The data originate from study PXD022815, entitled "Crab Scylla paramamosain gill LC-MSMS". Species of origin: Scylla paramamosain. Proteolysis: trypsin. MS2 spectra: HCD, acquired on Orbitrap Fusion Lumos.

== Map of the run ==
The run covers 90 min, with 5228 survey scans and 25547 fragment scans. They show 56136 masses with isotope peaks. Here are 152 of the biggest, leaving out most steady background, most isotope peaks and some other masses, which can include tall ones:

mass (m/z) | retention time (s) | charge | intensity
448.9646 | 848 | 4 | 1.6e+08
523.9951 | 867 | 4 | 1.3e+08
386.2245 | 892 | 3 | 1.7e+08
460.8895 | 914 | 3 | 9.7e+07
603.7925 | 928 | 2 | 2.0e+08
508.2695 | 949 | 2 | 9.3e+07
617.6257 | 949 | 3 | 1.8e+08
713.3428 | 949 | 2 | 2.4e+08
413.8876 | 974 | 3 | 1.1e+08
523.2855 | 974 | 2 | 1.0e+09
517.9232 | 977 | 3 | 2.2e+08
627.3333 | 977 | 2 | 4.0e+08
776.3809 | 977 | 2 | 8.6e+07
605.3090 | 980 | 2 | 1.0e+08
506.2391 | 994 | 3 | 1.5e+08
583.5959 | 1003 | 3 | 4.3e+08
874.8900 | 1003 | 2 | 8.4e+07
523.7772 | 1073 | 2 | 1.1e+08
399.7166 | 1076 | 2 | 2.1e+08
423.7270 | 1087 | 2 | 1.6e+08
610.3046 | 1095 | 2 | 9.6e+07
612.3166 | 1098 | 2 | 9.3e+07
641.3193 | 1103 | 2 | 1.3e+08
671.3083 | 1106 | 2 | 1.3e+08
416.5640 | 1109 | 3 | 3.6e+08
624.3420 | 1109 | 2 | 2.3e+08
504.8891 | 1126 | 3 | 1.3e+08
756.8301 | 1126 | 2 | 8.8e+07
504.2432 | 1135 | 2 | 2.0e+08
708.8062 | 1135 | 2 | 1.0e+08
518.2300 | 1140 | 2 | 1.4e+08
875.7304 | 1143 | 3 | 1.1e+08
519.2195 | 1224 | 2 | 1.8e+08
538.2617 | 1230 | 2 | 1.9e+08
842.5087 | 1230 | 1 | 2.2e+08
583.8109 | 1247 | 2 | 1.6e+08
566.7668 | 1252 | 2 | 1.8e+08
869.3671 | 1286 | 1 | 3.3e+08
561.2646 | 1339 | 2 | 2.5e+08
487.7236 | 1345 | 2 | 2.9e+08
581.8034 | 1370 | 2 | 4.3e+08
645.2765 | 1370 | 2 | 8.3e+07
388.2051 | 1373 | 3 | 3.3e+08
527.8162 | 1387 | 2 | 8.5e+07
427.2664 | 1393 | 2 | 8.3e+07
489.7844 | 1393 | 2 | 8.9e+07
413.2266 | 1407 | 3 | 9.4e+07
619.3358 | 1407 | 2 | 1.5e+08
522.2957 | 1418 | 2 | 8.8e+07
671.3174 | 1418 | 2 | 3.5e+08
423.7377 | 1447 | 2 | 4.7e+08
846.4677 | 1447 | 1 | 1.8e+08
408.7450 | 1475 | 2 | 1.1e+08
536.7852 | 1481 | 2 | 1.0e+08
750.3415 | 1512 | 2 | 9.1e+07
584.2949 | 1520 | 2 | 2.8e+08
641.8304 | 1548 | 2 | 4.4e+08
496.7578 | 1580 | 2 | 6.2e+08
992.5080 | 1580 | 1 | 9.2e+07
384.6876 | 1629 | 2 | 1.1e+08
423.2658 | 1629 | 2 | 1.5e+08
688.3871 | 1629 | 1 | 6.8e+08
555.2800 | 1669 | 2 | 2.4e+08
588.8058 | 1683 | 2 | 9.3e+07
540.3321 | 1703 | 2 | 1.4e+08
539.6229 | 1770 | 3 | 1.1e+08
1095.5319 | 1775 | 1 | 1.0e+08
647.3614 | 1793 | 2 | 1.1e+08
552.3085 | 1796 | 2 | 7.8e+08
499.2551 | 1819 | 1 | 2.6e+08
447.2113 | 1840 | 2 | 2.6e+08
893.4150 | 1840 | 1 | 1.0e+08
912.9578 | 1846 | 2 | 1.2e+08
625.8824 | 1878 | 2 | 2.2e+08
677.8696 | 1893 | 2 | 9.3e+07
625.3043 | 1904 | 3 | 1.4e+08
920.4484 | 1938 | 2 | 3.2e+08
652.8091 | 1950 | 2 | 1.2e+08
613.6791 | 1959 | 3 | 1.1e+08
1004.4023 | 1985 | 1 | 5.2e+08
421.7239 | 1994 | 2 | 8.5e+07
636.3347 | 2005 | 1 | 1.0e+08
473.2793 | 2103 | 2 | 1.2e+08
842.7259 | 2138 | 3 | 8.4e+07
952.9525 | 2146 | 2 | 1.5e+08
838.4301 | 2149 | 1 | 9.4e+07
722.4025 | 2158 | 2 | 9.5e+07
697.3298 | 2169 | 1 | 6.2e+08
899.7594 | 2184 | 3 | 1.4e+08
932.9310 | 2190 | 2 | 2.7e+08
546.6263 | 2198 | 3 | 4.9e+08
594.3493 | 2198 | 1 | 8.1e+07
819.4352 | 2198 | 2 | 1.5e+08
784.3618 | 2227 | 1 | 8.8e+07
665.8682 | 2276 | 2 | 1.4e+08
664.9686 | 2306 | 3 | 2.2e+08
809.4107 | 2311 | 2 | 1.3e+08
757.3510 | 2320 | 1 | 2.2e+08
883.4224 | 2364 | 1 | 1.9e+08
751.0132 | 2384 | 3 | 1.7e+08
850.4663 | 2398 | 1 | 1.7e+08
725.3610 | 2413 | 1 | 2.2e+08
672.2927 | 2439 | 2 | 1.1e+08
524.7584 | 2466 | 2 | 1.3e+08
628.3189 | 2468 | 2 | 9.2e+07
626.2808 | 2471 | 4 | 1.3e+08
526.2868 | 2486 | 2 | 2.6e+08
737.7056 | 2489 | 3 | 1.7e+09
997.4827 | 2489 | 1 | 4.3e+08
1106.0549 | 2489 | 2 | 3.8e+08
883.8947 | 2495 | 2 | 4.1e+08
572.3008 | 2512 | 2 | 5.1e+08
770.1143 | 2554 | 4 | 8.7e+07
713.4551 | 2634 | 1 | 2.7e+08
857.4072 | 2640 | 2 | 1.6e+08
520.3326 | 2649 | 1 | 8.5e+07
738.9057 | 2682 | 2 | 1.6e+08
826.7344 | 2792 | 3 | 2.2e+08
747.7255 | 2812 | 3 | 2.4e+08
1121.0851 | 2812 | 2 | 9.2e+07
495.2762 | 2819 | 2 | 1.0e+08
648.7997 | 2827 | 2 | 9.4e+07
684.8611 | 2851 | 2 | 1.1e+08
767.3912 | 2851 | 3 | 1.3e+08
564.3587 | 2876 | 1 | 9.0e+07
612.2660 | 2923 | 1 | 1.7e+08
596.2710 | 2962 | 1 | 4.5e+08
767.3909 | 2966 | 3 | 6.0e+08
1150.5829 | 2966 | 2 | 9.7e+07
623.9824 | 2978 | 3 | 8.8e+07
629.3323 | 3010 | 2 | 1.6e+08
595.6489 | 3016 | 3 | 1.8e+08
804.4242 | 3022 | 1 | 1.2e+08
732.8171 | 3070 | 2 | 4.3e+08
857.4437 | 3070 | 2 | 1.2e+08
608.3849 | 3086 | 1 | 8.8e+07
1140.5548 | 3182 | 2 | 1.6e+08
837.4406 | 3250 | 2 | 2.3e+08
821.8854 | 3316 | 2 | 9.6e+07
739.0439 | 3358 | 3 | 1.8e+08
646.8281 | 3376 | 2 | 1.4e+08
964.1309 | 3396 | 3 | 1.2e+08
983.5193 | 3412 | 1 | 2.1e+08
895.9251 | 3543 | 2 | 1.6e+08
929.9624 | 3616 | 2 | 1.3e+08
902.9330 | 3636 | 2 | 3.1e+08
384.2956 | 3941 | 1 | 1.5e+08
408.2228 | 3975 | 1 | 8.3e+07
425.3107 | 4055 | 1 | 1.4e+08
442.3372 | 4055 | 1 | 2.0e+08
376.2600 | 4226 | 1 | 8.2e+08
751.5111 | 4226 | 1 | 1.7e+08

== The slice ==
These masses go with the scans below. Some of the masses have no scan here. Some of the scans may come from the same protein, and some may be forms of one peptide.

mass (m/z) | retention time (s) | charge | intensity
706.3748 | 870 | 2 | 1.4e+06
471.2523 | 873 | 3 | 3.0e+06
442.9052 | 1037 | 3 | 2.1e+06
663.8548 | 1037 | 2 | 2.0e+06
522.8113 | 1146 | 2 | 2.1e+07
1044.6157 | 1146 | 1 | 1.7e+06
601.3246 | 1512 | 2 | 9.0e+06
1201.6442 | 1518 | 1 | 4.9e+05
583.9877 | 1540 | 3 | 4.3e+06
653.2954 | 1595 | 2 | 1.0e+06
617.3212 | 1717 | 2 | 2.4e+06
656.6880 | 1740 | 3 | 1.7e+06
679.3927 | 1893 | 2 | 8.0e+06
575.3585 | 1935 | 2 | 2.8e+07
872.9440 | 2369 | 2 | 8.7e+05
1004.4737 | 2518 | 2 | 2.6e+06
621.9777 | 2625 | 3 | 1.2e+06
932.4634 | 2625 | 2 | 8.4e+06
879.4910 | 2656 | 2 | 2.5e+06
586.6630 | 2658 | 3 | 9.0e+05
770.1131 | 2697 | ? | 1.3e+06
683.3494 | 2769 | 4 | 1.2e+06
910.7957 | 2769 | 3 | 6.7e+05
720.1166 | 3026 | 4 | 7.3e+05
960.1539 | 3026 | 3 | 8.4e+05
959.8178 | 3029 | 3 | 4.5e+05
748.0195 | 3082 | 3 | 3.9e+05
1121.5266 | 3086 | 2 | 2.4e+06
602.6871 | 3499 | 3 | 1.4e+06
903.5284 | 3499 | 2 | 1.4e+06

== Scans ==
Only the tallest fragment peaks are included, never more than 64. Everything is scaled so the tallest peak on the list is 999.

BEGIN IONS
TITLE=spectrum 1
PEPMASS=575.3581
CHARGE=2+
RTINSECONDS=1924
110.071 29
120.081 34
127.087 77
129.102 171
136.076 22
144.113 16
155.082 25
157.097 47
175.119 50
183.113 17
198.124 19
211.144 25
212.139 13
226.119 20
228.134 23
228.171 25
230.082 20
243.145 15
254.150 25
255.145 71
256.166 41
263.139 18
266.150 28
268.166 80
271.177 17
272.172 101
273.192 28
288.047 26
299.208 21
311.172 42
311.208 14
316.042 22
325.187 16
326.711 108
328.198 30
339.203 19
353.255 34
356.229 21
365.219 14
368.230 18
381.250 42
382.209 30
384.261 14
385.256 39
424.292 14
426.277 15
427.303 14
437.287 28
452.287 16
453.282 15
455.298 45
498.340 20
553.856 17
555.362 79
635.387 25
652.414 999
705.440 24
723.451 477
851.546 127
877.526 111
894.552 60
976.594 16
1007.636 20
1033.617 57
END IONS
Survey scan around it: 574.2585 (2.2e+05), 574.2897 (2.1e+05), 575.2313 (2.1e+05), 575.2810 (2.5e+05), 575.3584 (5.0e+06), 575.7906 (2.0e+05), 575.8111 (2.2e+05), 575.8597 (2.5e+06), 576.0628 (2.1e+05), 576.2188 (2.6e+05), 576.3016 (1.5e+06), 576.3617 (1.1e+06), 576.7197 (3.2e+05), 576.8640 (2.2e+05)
Peak annotations: {"y(1) +R": 175.119, "y(2) +P": 272.172, "y(3) +I": 385.256, "y(4) +I": 498.340, "y(5) +G": 555.362, "y(6) +P": 652.414, "y(6)^2+": 326.711, "y(7) +A": 723.451, "y(8) +K[Carbamyl]": 894.552, "b(2) +VG": 157.097, "b(3) +V": 256.166, "y(2)-NH3": 255.145, "y(3)-NH3": 368.230, "y(6)-NH3": 635.387, "y(8)-NH3": 877.526, "y(9)-NH3": 976.594, "y(10)-NH3": 1033.617, "a(2)": 129.102, "a(3)": 228.171, "internal-PG-CO": 127.087, "internal-PG": 155.082, "internal-IP": 211.144, "internal-APG": 226.119, "internal-K[Carbamyl]A": 243.145, "internal-PGI": 268.166, "internal-VK[Carbamyl]": 271.177, "internal-GVK[Carbamyl]": 328.198, "internal-APGI": 339.203, "internal-PGII": 381.250}
Best hit: VGVK[Carbamyl]APGIIPR [good, 90%]
Source protein: ATP synthase subunit alpha (O3P69_017724, A0AAW0SJ94)

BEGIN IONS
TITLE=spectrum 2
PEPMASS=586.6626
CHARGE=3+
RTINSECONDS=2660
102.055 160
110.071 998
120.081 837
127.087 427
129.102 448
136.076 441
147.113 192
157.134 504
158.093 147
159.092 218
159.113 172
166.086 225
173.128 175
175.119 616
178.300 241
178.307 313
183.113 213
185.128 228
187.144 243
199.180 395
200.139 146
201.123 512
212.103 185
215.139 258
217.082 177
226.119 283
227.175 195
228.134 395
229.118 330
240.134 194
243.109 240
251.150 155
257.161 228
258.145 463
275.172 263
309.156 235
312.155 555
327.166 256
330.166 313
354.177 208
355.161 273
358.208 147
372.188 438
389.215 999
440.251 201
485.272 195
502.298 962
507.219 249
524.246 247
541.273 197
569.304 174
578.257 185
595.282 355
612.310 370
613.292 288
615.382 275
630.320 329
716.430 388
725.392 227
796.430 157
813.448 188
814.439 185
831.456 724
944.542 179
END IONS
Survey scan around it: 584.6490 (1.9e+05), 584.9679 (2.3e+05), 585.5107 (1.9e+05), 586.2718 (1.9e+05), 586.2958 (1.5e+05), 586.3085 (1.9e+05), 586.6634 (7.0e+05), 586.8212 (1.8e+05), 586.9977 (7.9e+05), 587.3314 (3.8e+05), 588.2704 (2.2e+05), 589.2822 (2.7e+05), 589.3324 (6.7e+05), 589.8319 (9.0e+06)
Peak annotations: {"y(1) +K": 147.113, "y(2) +Q": 275.172, "y(3) +N": 389.215, "y(4) +I": 502.298, "y(5) +I": 615.382, "y(6) +T": 716.430, "y(7) +D": 831.456, "y(8) +I": 944.542, "b(6)": 630.320, "b(8) +IA": 814.439, "y(1)-H2O": 129.102, "y(2)-H2O": 257.161, "y(2)-NH3": 258.145, "y(3)-NH3": 372.188, "y(4)-NH3": 485.272, "y(7)-H2O": 813.448, "b(2)-H2O": 212.103, "b(5)-H2O": 541.273, "b(6)-H2O": 612.310, "b(6)-NH3": 613.292, "b(7)-H2O": 725.392, "b(8)-H2O": 796.430, "internal-IDT-H2O": 312.155, "internal-IDT": 330.166}
Best hit: QTGK[Carbamyl]TAIAIDTIINQK [good, 90%]
Source protein: ATP synthase subunit alpha (O3P69_017724, A0AAW0SJ94)

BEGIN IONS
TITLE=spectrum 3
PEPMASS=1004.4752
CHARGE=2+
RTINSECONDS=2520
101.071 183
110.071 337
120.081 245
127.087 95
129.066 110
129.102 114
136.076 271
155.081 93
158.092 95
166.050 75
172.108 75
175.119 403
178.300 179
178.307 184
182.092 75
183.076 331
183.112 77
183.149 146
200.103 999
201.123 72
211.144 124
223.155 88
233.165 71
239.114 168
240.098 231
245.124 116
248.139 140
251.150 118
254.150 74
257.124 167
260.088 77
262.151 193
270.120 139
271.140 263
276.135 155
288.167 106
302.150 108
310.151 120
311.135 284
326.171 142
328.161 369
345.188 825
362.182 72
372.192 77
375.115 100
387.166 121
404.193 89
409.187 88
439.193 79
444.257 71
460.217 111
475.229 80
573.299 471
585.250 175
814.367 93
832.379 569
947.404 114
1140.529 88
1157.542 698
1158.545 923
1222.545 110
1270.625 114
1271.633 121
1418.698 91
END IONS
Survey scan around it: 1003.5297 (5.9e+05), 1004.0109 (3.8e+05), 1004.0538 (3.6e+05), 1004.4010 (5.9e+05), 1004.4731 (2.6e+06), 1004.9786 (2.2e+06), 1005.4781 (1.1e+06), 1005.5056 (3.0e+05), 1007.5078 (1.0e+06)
Peak annotations: no ion series assigned
Best hit: no peptide assigned

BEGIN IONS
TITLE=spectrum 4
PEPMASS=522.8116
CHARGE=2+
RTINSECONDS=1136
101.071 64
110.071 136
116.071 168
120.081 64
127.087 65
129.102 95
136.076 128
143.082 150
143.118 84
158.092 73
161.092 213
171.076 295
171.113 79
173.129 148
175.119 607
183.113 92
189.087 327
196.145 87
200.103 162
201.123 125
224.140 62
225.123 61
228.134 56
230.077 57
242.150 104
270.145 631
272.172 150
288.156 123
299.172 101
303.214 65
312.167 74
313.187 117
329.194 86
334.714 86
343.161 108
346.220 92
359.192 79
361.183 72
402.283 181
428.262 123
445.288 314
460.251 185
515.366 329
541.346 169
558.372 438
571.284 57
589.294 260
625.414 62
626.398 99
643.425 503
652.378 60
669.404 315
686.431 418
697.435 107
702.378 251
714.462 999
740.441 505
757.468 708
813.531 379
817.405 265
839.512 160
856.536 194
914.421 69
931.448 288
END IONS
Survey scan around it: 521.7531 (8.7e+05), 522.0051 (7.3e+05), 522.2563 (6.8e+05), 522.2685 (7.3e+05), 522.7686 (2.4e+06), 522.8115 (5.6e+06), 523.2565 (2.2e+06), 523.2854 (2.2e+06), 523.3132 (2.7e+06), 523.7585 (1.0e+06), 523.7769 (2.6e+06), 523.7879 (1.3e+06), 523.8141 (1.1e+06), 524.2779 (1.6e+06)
Peak annotations: {"y(1) +R": 175.119, "y(2) +K[Carbamyl]": 346.220, "y(3) +V": 445.288, "y(4) +I": 558.372, "y(5) +Q": 686.431, "y(6) +A": 757.468, "y(7) +V": 856.536, "b(2) +ST": 189.087, "b(3) +V": 288.156, "b(4) +A": 359.192, "y(1)-NH3": 158.092, "y(2)-NH3": 329.194, "y(3)-NH3": 428.262, "y(4)-NH3": 541.346, "y(5)-NH3": 669.404, "y(6)-NH3": 740.441, "y(7)-NH3": 839.512, "b(2)-H2O": 171.076, "b(3)-H2O": 270.145, "a(2)": 161.092, "internal-VA-CO": 143.118, "internal-VA": 171.113, "internal-TV-CO": 173.129, "internal-TV-H2O": 183.113, "internal-AQ": 200.103, "internal-TV": 201.123, "internal-QI": 242.150, "internal-VAQ": 299.172, "internal-AQI": 313.187, "immonium Q": 101.071}
Best hit: STVAQIVK[Carbamyl]R [good, 90%]
Source protein: ATP synthase subunit alpha (O3P69_017724, A0AAW0SJ94)

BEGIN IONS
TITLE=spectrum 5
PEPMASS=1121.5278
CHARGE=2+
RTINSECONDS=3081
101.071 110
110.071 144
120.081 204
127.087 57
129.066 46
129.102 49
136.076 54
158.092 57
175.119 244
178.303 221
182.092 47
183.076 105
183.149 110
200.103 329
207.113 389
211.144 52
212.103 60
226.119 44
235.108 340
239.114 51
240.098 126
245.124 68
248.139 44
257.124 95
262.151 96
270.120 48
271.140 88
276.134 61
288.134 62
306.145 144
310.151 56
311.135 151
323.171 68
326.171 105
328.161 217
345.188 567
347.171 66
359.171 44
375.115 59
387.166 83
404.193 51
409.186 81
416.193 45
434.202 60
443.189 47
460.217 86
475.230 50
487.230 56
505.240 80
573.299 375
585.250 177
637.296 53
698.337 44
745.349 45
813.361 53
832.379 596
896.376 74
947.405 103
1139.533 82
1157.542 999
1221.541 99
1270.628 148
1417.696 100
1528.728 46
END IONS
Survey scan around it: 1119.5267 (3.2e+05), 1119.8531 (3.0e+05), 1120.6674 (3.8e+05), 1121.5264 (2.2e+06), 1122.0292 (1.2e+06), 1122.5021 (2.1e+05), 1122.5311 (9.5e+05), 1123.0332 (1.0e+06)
Peak annotations: {"y(1) +R": 175.119, "y(2) +S": 262.151, "y(3) +M[Oxidation]": 409.186, "y(5) +ID": 637.296, "y(8) +SGD": 896.376, "y(11) +PID": 1221.541, "b(2) +SF": 235.108, "b(3) +A": 306.145, "b(4) +Q": 434.202, "b(5) +A": 505.240, "y(1)-NH3": 158.092, "y(2)-NH3": 245.124, "y(3)-CH4SO": 345.188, "y(4)-CH4SO": 460.217, "y(5)-CH4SO": 573.299, "y(7)-CH4SO": 745.349, "y(8)-CH4SO": 832.379, "y(9)-CH4SO": 947.405, "y(11)-CH4SO": 1157.542, "y(12)-CH4SO": 1270.628, "y(13)-CH4SO": 1417.696, "b(3)-H2O": 288.134, "b(4)-H2O": 416.193, "b(5)-H2O": 487.230, "a(2)": 207.113, "internal-AQA": 271.140, "internal-PID": 326.171, "internal-QAQ": 328.161, "internal-FAQ": 347.171, "internal-DSGD": 375.115, "internal-QQF": 404.193, "internal-AQQF": 475.230, "internal-PIDSGD": 585.250, "immonium Q": 101.071, "immonium F": 120.081}
Best hit: SFAQAQQFIPIDSGDIDM[Oxidation]SR [firm, 98%]
Source protein: Alpha-2-macroglobulin (O3P69_017494, A0AAW0TXI7)

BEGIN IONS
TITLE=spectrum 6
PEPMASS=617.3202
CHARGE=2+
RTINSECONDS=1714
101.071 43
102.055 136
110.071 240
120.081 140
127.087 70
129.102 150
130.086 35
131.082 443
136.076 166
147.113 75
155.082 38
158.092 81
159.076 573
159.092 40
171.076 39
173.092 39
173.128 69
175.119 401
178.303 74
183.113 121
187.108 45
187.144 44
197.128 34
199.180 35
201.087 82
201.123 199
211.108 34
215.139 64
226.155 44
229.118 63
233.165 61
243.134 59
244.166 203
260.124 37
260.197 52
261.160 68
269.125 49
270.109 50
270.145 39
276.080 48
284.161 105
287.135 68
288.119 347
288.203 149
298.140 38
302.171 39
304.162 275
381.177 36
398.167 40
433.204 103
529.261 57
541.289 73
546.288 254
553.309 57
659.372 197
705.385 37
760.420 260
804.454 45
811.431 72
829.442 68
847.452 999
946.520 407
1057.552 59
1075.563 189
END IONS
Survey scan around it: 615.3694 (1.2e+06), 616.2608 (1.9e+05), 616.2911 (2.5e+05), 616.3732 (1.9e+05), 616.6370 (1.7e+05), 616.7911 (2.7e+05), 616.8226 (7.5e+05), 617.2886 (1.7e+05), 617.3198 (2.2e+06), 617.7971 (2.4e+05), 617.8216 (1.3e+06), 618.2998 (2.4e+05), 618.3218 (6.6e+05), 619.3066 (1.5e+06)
Peak annotations: {"y(1) +R": 175.119, "y(2) +E": 304.162, "y(3) +E": 433.204, "y(4) +L": 546.288, "y(5) +I": 659.372, "y(6) +T": 760.420, "y(7) +S": 847.452, "y(8) +V": 946.520, "y(9) +E": 1075.563, "b(2) +SA": 159.076, "b(3) +E": 288.119, "y(1)-NH3": 158.092, "y(2)-NH3": 287.135, "y(4)-NH3": 529.261, "y(7)-H2O": 829.442, "y(9)-H2O": 1057.552, "b(3)-H2O": 270.109, "a(2)": 131.082, "a(3)": 260.124, "internal-AE-CO": 173.092, "internal-VS": 187.108, "internal-TI-CO": 187.144, "internal-TI-H2O": 197.128, "internal-AE": 201.087, "internal-EV-CO": 201.123, "internal-EV-H2O": 211.108, "internal-TI": 215.139, "internal-EV": 229.118, "internal-LE": 243.134, "internal-STI-H2O": 284.161, "internal-STI": 302.171, "immonium E": 102.055}
Best hit: SAEVSTILEER [firm, 99%]
Source protein: ATP synthase subunit alpha (O3P69_017724, A0AAW0SJ94)

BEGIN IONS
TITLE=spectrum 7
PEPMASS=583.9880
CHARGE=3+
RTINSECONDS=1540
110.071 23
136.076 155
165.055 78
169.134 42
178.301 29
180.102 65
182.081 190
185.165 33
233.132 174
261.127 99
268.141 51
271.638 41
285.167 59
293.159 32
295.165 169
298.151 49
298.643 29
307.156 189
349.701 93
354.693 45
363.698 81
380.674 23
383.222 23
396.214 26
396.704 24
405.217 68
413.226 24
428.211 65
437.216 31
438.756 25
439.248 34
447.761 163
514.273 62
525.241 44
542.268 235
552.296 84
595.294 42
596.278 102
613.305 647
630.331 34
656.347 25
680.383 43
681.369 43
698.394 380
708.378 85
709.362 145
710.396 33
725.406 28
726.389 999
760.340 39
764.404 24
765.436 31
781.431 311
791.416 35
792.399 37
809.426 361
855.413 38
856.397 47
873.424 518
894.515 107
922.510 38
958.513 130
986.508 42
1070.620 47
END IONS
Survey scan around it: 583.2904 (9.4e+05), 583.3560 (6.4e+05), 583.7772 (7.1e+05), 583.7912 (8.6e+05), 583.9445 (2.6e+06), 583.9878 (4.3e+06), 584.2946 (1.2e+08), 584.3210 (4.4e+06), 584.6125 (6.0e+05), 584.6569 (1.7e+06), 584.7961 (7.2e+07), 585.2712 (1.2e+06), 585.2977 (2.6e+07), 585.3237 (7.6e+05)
Peak annotations: no ion series assigned
Best hit: unassigned

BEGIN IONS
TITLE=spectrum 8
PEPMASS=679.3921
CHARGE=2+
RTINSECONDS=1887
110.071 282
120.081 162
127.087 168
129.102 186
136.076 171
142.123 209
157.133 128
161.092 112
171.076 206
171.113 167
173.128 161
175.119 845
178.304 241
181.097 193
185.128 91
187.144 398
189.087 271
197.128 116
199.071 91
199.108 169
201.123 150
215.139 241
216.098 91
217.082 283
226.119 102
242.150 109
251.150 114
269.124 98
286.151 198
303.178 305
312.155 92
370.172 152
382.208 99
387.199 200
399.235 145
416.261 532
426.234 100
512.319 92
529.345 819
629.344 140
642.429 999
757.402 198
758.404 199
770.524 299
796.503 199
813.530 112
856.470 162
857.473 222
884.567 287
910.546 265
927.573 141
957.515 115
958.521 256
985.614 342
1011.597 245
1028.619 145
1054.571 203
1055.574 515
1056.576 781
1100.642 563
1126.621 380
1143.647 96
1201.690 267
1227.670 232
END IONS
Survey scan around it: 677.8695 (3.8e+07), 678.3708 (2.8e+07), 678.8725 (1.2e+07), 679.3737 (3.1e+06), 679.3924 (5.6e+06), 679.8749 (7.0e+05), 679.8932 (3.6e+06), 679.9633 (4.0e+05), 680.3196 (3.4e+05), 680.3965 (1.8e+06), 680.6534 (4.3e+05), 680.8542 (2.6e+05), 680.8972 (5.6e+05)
Peak annotations: {"y(1) +R": 175.119, "y(2) +Q": 303.178, "y(3) +L": 416.261, "y(4) +L": 529.345, "y(5) +L": 642.429, "y(6) +K[Carbamyl]": 813.530, "y(7) +N": 927.573, "y(8) +T": 1028.619, "y(9) +D": 1143.647, "b(2) +IT": 215.139, "y(2)-NH3": 286.151, "y(3)-NH3": 399.235, "y(4)-NH3": 512.319, "y(6)-NH3": 796.503, "y(7)-NH3": 910.546, "y(8)-NH3": 1011.597, "y(9)-NH3": 1126.621, "y(10)-NH3": 1227.670, "b(2)-H2O": 197.128, "b(3)-H2O": 312.155, "a(2)": 187.144, "internal-TD-CO": 189.087, "internal-TD-H2O": 199.071, "internal-TN": 216.098, "internal-TD": 217.082, "internal-LQ": 242.150, "internal-TNK[Carbamyl]": 387.199}
Best hit: ITDTNK[Carbamyl]LLLQR [good, 90%]
Source protein: Alpha-2-macroglobulin (O3P69_017494, A0AAW0TXI7)

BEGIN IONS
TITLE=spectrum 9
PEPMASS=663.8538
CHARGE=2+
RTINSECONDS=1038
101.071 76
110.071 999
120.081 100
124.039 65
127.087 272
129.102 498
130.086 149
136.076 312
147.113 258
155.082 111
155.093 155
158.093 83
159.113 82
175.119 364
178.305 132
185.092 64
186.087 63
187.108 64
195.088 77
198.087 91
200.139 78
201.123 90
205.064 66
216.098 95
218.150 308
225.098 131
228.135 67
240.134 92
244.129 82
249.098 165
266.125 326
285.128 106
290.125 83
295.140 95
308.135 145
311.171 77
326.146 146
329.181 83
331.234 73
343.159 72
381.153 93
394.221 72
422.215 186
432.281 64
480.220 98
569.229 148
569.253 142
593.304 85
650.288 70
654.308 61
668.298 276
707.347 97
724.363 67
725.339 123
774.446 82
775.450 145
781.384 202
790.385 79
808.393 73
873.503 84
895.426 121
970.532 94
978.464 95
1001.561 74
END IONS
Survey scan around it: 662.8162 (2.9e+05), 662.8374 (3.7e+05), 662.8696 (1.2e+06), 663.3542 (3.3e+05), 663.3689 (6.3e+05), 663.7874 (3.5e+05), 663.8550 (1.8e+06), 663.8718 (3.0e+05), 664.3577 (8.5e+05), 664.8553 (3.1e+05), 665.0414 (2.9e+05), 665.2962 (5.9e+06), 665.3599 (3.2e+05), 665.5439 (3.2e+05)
Peak annotations: {"y(1) +K": 147.113, "y(2) +A": 218.150, "y(3) +I": 331.234, "y(4) +T": 432.281, "y(8)": 873.503, "y(9) +Q": 1001.561, "b(3) +TSH": 326.146, "b(5) +QD": 569.229, "b(6) +V": 668.298, "b(7) +L": 781.384, "b(8) +N": 895.426, "y(1)-H2O": 129.102, "y(1)-NH3": 130.086, "y(2)-H2O": 200.139, "y(2)-NH3": 201.123, "b(3)-H2O": 308.135, "b(6)-H2O": 650.288, "b(9)-H2O": 978.464, "internal-LNT-H2O": 311.171, "internal-LNT": 329.181, "internal-QDV": 343.159, "internal-HQD": 381.153, "internal-HQDV": 480.220, "immonium Q": 101.071, "immonium H": 110.071}
Best hit: TSHQDVLNTIAK [firm, 99%]
Source protein: ATP synthase subunit alpha (O3P69_017724, A0AAW0SJ94)

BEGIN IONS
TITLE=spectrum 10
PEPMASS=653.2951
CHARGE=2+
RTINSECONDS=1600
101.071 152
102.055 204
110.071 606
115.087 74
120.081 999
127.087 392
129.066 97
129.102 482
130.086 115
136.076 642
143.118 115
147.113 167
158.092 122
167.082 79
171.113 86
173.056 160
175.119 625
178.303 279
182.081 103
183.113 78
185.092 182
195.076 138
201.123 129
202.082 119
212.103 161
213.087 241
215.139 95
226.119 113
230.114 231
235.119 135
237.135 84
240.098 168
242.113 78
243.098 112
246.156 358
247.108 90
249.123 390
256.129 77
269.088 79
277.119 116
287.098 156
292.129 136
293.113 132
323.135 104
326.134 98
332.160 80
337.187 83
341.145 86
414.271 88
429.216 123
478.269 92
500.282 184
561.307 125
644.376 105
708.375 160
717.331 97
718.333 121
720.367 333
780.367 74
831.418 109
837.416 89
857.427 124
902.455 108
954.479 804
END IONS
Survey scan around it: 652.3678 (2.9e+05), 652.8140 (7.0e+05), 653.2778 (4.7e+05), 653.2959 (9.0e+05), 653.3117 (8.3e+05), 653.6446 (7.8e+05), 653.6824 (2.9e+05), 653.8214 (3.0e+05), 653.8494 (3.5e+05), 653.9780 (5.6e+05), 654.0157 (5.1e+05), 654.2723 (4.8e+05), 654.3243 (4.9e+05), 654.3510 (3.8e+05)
Peak annotations: no ion series assigned
Best hit: unassigned

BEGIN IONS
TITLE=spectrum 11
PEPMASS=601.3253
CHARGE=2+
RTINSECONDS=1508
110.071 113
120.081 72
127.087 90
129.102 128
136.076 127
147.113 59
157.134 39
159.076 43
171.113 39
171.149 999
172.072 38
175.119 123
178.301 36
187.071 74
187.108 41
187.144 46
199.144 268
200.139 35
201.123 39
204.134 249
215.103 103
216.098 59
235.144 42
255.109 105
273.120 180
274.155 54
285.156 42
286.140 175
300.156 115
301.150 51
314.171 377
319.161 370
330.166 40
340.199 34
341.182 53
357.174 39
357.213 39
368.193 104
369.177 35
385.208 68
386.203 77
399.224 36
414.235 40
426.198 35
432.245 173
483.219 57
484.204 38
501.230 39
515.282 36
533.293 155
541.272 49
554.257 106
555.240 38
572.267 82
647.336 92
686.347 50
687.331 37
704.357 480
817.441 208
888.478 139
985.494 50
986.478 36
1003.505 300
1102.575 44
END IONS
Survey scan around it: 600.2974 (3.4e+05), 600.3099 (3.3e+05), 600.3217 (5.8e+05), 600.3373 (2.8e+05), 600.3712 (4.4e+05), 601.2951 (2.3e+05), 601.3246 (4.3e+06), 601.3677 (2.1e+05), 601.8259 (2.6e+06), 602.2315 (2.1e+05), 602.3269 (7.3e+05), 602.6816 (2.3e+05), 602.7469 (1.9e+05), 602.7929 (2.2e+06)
Peak annotations: {"y(1) +K": 147.113, "y(2) +G": 204.134, "y(3) +D": 319.161, "y(4) +I": 432.245, "y(5) +T": 533.293, "y(6) +N": 647.336, "y(7) +G": 704.357, "y(8) +L": 817.441, "y(9) +A": 888.478, "y(10) +D": 1003.505, "y(11) +V": 1102.575, "b(2) +VV": 199.144, "b(3) +D": 314.171, "b(4) +A": 385.208, "y(1)-H2O": 129.102, "y(2)-NH3": 187.108, "y(3)-H2O": 301.150, "y(4)-H2O": 414.235, "y(5)-H2O": 515.282, "y(7)-H2O": 686.347, "y(7)-NH3": 687.331, "y(10)-H2O": 985.494, "y(10)-NH3": 986.478, "a(2)": 171.149, "a(4)": 357.213, "internal-DA-CO": 159.076, "internal-LG": 171.113, "internal-GN": 172.072, "internal-DA": 187.071, "internal-VD": 215.103, "internal-NT": 216.098, "internal-GNT-H2O": 255.109, "internal-GNT": 273.120, "internal-LGN": 285.156, "internal-VDA": 286.140, "internal-DAL": 300.156, "internal-TID": 330.166, "internal-DALG": 357.174, "internal-LGNT": 386.203, "internal-VDAL": 399.224}
Best hit: VVDALGNTIDGK [firm, 99%]
Source protein: ATP synthase subunit alpha (O3P69_017724, A0AAW0SJ94)

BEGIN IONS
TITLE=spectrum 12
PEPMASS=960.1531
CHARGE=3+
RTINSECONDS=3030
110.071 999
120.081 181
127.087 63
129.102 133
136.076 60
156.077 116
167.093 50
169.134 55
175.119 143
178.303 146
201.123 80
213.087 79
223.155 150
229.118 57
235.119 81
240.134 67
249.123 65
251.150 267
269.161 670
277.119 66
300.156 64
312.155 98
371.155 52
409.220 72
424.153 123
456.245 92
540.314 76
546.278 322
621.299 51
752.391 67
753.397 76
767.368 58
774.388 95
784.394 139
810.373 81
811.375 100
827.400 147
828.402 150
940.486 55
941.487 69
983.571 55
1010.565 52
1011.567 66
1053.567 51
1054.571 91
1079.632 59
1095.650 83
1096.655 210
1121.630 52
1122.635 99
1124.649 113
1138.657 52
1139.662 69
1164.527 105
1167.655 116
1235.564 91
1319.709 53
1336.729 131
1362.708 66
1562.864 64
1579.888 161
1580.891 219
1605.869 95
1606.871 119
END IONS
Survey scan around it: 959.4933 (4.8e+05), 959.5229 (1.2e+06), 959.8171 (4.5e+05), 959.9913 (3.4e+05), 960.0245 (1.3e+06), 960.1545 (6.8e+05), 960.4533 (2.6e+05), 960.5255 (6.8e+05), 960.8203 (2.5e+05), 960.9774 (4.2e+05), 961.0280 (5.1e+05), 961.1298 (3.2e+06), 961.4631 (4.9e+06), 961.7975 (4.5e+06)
Peak annotations: {"y(1) +R": 175.119, "y(3) +SF": 409.220, "y(4) +H": 546.278, "y(6) +LD": 774.388, "y(10)": 1164.527, "y(11) +A": 1235.564, "b(2) +FE": 277.119, "b(3) +M[Oxidation]": 424.153, "a(2)": 249.123, "internal-PVD": 312.155, "immonium H": 110.071, "immonium F": 120.081}
Best hit: FEM[Oxidation]VLGQKPVDVAVIASSTDLDHSFR via the M+1 peak [good, 90%]
Source protein: Alpha-2-macroglobulin (O3P69_017494, A0AAW0TXI7)

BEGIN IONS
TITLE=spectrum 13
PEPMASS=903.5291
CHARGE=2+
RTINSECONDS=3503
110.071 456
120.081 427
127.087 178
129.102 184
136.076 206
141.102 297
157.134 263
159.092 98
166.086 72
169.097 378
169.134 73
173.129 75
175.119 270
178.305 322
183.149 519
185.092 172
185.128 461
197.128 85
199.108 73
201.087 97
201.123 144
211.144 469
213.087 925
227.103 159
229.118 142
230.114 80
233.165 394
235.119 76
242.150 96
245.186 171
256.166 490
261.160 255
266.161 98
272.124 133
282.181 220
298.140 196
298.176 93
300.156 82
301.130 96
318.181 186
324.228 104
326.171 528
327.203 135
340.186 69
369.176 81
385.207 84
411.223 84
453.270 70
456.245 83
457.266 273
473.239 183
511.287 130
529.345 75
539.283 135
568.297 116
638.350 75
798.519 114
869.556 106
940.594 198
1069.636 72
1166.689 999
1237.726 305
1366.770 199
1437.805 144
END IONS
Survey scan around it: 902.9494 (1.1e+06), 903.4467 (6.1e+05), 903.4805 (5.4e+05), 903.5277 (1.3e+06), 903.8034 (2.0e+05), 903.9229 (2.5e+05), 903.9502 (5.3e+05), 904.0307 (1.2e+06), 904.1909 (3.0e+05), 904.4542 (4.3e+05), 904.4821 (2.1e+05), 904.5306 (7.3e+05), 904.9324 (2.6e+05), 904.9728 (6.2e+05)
Peak annotations: {"y(1) +R": 175.119, "y(4) +LQL": 529.345, "y(7) +GLV": 798.519, "y(8) +A": 869.556, "y(9) +A": 940.594, "y(10) +E": 1069.636, "y(11) +P": 1166.689, "y(12) +A": 1237.726, "y(13) +E": 1366.770, "y(14) +A": 1437.805, "b(2) +AL": 185.128, "b(3) +A": 256.166, "a(2)": 157.134, "internal-AGL": 242.150, "internal-AEA": 272.124, "internal-EAP": 298.140, "internal-AEAP": 369.176, "internal-ALAE": 385.207, "internal-PEAAGL": 539.283}
Best hit: ALALAEAPEAAGLVLQLR [firm, 99%]
Source protein: Alpha-2-macroglobulin (O3P69_017494, A0AAW0TXI7)

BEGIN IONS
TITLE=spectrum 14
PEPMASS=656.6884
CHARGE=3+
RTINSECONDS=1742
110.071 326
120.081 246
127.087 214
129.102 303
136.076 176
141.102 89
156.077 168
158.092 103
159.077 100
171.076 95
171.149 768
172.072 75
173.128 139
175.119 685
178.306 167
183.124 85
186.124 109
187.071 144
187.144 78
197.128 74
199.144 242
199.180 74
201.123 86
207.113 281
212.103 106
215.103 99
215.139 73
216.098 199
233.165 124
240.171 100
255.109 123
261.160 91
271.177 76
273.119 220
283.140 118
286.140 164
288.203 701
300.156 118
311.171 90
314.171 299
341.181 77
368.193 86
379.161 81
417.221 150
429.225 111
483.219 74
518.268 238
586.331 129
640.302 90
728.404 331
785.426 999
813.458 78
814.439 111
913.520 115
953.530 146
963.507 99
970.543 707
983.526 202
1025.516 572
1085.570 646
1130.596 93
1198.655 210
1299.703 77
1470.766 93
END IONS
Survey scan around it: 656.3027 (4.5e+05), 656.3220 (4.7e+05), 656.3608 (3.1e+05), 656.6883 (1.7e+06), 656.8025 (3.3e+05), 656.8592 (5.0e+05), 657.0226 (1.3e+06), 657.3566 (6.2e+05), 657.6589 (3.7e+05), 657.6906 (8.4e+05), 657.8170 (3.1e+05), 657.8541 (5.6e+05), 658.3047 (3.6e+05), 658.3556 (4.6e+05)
Relative to scan 11, the neutral mass is about 766.41 Da heavier. The peaks in common include scan 11's b(2) and b(3). Shifted by that mass: scan 11's y(1) to 913.520 (y(9) here), y(2) to 970.543 (y(10) here), y(3) to 1085.570 (y(11) here), y(4) to 1198.655 (y(12) here), y(5) to 1299.703 (y(13) here).
Peak annotations: {"y(1) +R": 175.119, "y(4) +GGQ": 417.221, "y(5) +T": 518.268, "y(7) +PI": 728.404, "y(8) +G": 785.426, "y(9) +K": 913.520, "y(10) +G": 970.543, "y(11) +D": 1085.570, "y(12) +I": 1198.655, "y(13) +T": 1299.703, "y(15) +GN": 1470.766, "b(2) +VV": 199.144, "b(3) +D": 314.171, "y(1)-NH3": 158.092, "a(2)": 171.149, "internal-TG": 159.077, "internal-GN": 172.072, "internal-GK": 186.124, "internal-DA": 187.071, "internal-TI-CO": 187.144, "internal-TI-H2O": 197.128, "internal-VD": 215.103, "internal-TI": 215.139, "internal-NT": 216.098, "internal-GNT-H2O": 255.109, "internal-GNT": 273.119, "internal-VDA": 286.140, "internal-DAL": 300.156}
Best hit: VVDALGNTIDGKGPITGGQR [firm, 99%]
Source protein: ATP synthase subunit alpha (O3P69_017724, A0AAW0SJ94)

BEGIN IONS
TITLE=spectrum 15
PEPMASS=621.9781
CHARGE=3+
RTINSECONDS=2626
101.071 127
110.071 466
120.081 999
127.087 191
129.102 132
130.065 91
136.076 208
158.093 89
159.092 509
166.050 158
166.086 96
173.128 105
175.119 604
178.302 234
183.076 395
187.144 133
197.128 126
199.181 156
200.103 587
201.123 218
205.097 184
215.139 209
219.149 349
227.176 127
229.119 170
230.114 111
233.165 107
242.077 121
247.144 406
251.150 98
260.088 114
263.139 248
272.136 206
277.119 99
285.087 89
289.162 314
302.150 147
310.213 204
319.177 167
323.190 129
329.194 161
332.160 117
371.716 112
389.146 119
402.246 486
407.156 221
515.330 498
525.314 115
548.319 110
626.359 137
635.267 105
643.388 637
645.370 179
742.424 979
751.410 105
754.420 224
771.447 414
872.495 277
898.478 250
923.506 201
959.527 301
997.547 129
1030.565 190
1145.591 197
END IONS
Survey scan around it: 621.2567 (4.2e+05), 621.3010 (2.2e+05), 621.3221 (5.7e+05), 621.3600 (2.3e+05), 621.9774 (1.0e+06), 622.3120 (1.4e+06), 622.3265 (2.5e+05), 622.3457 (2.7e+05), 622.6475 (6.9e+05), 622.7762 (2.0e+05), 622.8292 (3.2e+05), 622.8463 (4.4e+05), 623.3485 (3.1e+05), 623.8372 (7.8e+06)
Peak annotations: {"y(1) +R": 175.119, "y(2) +N": 289.162, "y(3) +L": 402.246, "y(4) +L": 515.330, "y(5) +Q": 643.388, "y(6) +Q": 771.447, "y(7) +T": 872.495, "y(8) +S": 959.527, "y(9) +A": 1030.565, "y(10) +D": 1145.591, "b(2) +AQ": 200.103, "y(1)-NH3": 158.093, "y(2)-NH3": 272.136, "y(5)-NH3": 626.359, "y(6)-NH3": 754.420, "b(2)-NH3": 183.076, "a(3)": 319.177, "internal-LL-CO": 199.181, "internal-DL-CO": 201.123, "internal-FG": 205.097, "internal-LL": 227.176, "internal-DL": 229.119, "internal-TQ": 230.114, "internal-GSD-H2O": 242.077, "internal-GSD": 260.088, "internal-FGSD": 407.156, "immonium Q": 101.071, "immonium F": 120.081}
Best hit: AQFGSDLDASTQQLLNR [firm, 99%]
Source protein: ATP synthase subunit alpha (O3P69_017724, A0AAW0SJ94)

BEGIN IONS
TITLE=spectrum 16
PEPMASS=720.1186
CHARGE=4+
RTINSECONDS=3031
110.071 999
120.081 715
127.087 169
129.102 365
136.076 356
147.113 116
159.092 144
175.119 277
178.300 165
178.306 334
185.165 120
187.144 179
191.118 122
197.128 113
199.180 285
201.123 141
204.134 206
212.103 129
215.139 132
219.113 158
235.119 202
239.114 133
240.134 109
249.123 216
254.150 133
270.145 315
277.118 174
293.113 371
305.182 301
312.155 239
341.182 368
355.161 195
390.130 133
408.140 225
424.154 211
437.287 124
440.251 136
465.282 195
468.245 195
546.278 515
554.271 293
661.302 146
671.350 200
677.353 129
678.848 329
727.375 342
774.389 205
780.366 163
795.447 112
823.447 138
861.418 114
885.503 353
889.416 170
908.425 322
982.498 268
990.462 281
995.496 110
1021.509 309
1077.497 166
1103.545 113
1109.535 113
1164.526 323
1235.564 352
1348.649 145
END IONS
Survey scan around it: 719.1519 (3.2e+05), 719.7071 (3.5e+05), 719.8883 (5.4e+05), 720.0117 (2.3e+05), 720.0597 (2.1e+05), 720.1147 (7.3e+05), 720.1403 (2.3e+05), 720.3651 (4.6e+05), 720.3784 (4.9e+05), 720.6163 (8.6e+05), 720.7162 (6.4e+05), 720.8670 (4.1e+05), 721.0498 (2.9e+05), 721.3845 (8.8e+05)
Peak annotations: {"y(1) +R": 175.119, "y(4) +HSF": 546.278, "y(5) +D": 661.302, "y(6) +L": 774.389, "y(7) +D": 889.416, "y(8) +T": 990.462, "y(9) +S": 1077.497, "y(10) +S": 1164.526, "y(11) +A": 1235.564, "y(12) +I": 1348.649, "b(2) +FE": 277.118, "b(3) +M[Oxidation]": 424.154, "b(12)-H2O^2+": 671.350, "a(2)": 249.123, "internal-PVD": 312.155, "internal-KPVD": 440.251, "immonium H": 110.071, "immonium F": 120.081}
Best hit: FEM[Oxidation]VLGQKPVDVAVIASSTDLDHSFR [good, 90%]
Source protein: Alpha-2-macroglobulin (O3P69_017494, A0AAW0TXI7)

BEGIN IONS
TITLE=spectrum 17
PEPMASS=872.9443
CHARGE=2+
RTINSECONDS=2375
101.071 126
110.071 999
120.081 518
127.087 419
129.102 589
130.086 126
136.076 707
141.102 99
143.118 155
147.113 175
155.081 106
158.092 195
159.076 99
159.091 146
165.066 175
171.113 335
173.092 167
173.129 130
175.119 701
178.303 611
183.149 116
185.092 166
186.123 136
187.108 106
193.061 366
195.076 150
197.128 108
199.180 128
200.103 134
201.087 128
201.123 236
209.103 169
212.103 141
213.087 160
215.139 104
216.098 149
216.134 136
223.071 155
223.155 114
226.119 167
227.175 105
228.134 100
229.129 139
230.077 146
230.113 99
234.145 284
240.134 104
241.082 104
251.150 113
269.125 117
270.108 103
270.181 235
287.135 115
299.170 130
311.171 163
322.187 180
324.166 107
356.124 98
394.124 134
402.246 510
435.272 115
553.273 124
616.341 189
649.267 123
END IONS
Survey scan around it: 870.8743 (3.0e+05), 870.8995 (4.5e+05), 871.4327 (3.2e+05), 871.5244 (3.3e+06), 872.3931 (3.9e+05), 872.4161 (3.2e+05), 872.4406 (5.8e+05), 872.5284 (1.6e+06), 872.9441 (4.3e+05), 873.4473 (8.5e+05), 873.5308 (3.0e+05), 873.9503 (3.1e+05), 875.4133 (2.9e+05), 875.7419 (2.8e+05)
Peak annotations: no ion series assigned
Best hit: no reliable match

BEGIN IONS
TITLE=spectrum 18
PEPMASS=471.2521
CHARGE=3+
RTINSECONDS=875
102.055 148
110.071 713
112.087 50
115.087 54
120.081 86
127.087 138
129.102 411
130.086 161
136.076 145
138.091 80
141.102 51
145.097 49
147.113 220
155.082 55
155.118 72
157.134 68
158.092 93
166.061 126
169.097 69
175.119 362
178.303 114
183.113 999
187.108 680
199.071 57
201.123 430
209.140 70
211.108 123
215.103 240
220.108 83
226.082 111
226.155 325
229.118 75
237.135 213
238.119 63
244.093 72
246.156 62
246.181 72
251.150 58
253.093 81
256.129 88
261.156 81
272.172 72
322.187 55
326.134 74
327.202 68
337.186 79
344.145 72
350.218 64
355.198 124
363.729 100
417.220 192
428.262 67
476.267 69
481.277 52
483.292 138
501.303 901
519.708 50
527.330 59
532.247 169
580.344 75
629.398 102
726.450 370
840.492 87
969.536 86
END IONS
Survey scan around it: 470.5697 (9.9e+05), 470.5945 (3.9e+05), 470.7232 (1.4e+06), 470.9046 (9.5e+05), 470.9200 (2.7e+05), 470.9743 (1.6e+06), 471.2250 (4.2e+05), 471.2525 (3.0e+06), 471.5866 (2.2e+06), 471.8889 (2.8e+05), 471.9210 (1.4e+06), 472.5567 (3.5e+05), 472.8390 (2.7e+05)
Peak annotations: {"y(1) +K": 147.113, "y(2) +V": 246.181, "y(5) +PGT": 501.303, "y(6) +K": 629.398, "y(7) +P": 726.450, "y(7)^2+": 363.729, "y(8) +N": 840.492, "y(9) +E": 969.536, "b(2) +EV": 229.118, "b(3) +D": 344.145, "y(1)-H2O": 129.102, "y(1)-NH3": 130.086, "y(5)-H2O": 483.292, "y(9)-H2O^2+": 476.267, "b(2)-H2O": 211.108, "b(3)-H2O": 326.134, "a(1)": 102.055, "a(2)": 201.123, "internal-PGT-H2O": 238.119, "internal-PGT": 256.129, "internal-PGTV": 355.198, "internal-PKPGT": 481.277, "internal-PKPGTV": 580.344}
Best hit: EVDVENPKPGTVK [firm, 99%]
Source protein: Alpha-2-macroglobulin (O3P69_017494, A0AAW0TXI7)

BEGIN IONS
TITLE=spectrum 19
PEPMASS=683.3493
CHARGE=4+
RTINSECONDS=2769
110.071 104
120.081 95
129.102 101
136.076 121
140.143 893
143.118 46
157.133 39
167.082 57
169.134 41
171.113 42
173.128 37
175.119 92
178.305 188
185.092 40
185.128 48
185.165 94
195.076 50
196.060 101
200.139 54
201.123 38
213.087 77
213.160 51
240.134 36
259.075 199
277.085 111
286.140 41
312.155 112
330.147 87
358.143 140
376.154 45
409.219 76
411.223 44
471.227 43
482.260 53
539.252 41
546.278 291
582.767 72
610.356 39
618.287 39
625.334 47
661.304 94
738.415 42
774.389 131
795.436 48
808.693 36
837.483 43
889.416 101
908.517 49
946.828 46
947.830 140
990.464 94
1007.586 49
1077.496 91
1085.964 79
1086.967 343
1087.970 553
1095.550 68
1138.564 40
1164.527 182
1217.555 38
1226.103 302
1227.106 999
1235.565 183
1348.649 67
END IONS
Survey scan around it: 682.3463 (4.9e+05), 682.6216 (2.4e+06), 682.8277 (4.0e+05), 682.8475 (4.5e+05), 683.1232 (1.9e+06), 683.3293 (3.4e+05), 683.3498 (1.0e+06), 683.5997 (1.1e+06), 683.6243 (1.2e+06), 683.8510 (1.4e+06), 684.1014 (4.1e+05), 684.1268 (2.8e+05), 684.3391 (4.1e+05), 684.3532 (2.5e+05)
Against scan 16, the neutral mass is about 147.08 Da lighter. The peaks in common include scan 16's y(5), y(6), y(7), y(8), y(9), y(10), y(11) and y(12).
Peak annotations: {"y(1) +R": 175.119, "y(3) +SF": 409.219, "y(4) +H": 546.278, "y(5) +D": 661.304, "y(6) +L": 774.389, "y(7) +D": 889.416, "y(8) +T": 990.464, "y(9) +S": 1077.496, "y(9)^2+": 539.252, "y(10) +S": 1164.527, "y(10)^2+": 582.767, "y(11) +A": 1235.565, "y(11)^2+": 618.287, "y(12) +I": 1348.649, "b(2) +EM[Oxidation]": 277.085, "b(3) +V": 376.154, "y(11)-H2O": 1217.555, "b(2)-CH4SO": 213.087, "b(2)-H2O": 259.075, "b(3)-CH4SO": 312.155, "b(3)-H2O": 358.143, "b(4)-H2O": 471.227, "b(5)-CH4SO": 482.260, "b(7)-CH4SO": 738.415, "b(10)-H2O": 1095.550, "internal-DVA": 286.140, "internal-PVDV": 411.223, "immonium H": 110.071, "immonium F": 120.081}
Best hit: EM[Oxidation]VLGQKPVDVAVIASSTDLDHSFR [firm, 99%]
Source protein: Alpha-2-macroglobulin (O3P69_017494, A0AAW0TXI7)

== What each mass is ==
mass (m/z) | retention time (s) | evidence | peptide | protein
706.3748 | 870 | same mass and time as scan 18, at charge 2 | EVDVENPKPGTVK | Alpha-2-macroglobulin (A0AAW0TXI7)
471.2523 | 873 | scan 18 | EVDVENPKPGTVK | Alpha-2-macroglobulin (A0AAW0TXI7)
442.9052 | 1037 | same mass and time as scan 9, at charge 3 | TSHQDVLNTIAK | ATP synthase subunit alpha (A0AAW0SJ94)
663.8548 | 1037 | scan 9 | TSHQDVLNTIAK | ATP synthase subunit alpha (A0AAW0SJ94)
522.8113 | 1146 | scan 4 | STVAQIVK[Carbamyl]R | ATP synthase subunit alpha (A0AAW0SJ94)
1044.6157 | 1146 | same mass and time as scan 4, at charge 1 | STVAQIVK[Carbamyl]R | ATP synthase subunit alpha (A0AAW0SJ94)
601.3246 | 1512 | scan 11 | VVDALGNTIDGK | ATP synthase subunit alpha (A0AAW0SJ94)
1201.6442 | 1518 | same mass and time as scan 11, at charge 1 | VVDALGNTIDGK | ATP synthase subunit alpha (A0AAW0SJ94)
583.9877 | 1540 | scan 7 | unlabelled | -
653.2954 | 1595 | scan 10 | unlabelled | -
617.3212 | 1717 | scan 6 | SAEVSTILEER | ATP synthase subunit alpha (A0AAW0SJ94)
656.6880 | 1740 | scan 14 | VVDALGNTIDGKGPITGGQR | ATP synthase subunit alpha (A0AAW0SJ94)
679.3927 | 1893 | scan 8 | ITDTNK[Carbamyl]LLLQR | Alpha-2-macroglobulin (A0AAW0TXI7)
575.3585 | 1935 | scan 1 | VGVK[Carbamyl]APGIIPR | ATP synthase subunit alpha (A0AAW0SJ94)
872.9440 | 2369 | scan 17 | unlabelled | -
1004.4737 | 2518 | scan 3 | unlabelled | -
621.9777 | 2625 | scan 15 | AQFGSDLDASTQQLLNR | ATP synthase subunit alpha (A0AAW0SJ94)
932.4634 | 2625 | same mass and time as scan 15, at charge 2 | AQFGSDLDASTQQLLNR | ATP synthase subunit alpha (A0AAW0SJ94)
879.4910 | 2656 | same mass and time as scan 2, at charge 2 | QTGK[Carbamyl]TAIAIDTIINQK | ATP synthase subunit alpha (A0AAW0SJ94)
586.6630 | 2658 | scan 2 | QTGK[Carbamyl]TAIAIDTIINQK | ATP synthase subunit alpha (A0AAW0SJ94)
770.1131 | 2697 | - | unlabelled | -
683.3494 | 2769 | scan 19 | EM[Oxidation]VLGQKPVDVAVIASSTDLDHSFR | Alpha-2-macroglobulin (A0AAW0TXI7)
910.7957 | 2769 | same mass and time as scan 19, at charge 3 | EM[Oxidation]VLGQKPVDVAVIASSTDLDHSFR | Alpha-2-macroglobulin (A0AAW0TXI7)
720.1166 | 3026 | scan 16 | FEM[Oxidation]VLGQKPVDVAVIASSTDLDHSFR | Alpha-2-macroglobulin (A0AAW0TXI7)
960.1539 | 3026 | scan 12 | FEM[Oxidation]VLGQKPVDVAVIASSTDLDHSFR via the M+1 peak | Alpha-2-macroglobulin (A0AAW0TXI7)
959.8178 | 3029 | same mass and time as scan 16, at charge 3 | FEM[Oxidation]VLGQKPVDVAVIASSTDLDHSFR | Alpha-2-macroglobulin (A0AAW0TXI7)
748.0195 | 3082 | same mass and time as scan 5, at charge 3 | SFAQAQQFIPIDSGDIDM[Oxidation]SR | Alpha-2-macroglobulin (A0AAW0TXI7)
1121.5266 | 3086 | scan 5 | SFAQAQQFIPIDSGDIDM[Oxidation]SR | Alpha-2-macroglobulin (A0AAW0TXI7)
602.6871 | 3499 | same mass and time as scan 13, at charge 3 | ALALAEAPEAAGLVLQLR | Alpha-2-macroglobulin (A0AAW0TXI7)
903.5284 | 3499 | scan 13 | ALALAEAPEAAGLVLQLR | Alpha-2-macroglobulin (A0AAW0TXI7)

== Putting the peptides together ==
- Scans 1, 2, 4, 6, 9, 11, 14 and 15: 8 peptides of ATP synthase subunit alpha (O3P69_017724, A0AAW0SJ94). These scans cover residues 45-55, 147-166, 169-179, 212-227, 251-259, 444-460 and 514-525 of its 550 residues.
- Scans 5, 8, 12, 13, 16, 18 and 19: 6 peptides of Alpha-2-macroglobulin (O3P69_017494, A0AAW0TXI7). These scans cover residues 1098-1117, 1198-1215, 1296-1332 and 1465-1477 of its 1529 residues.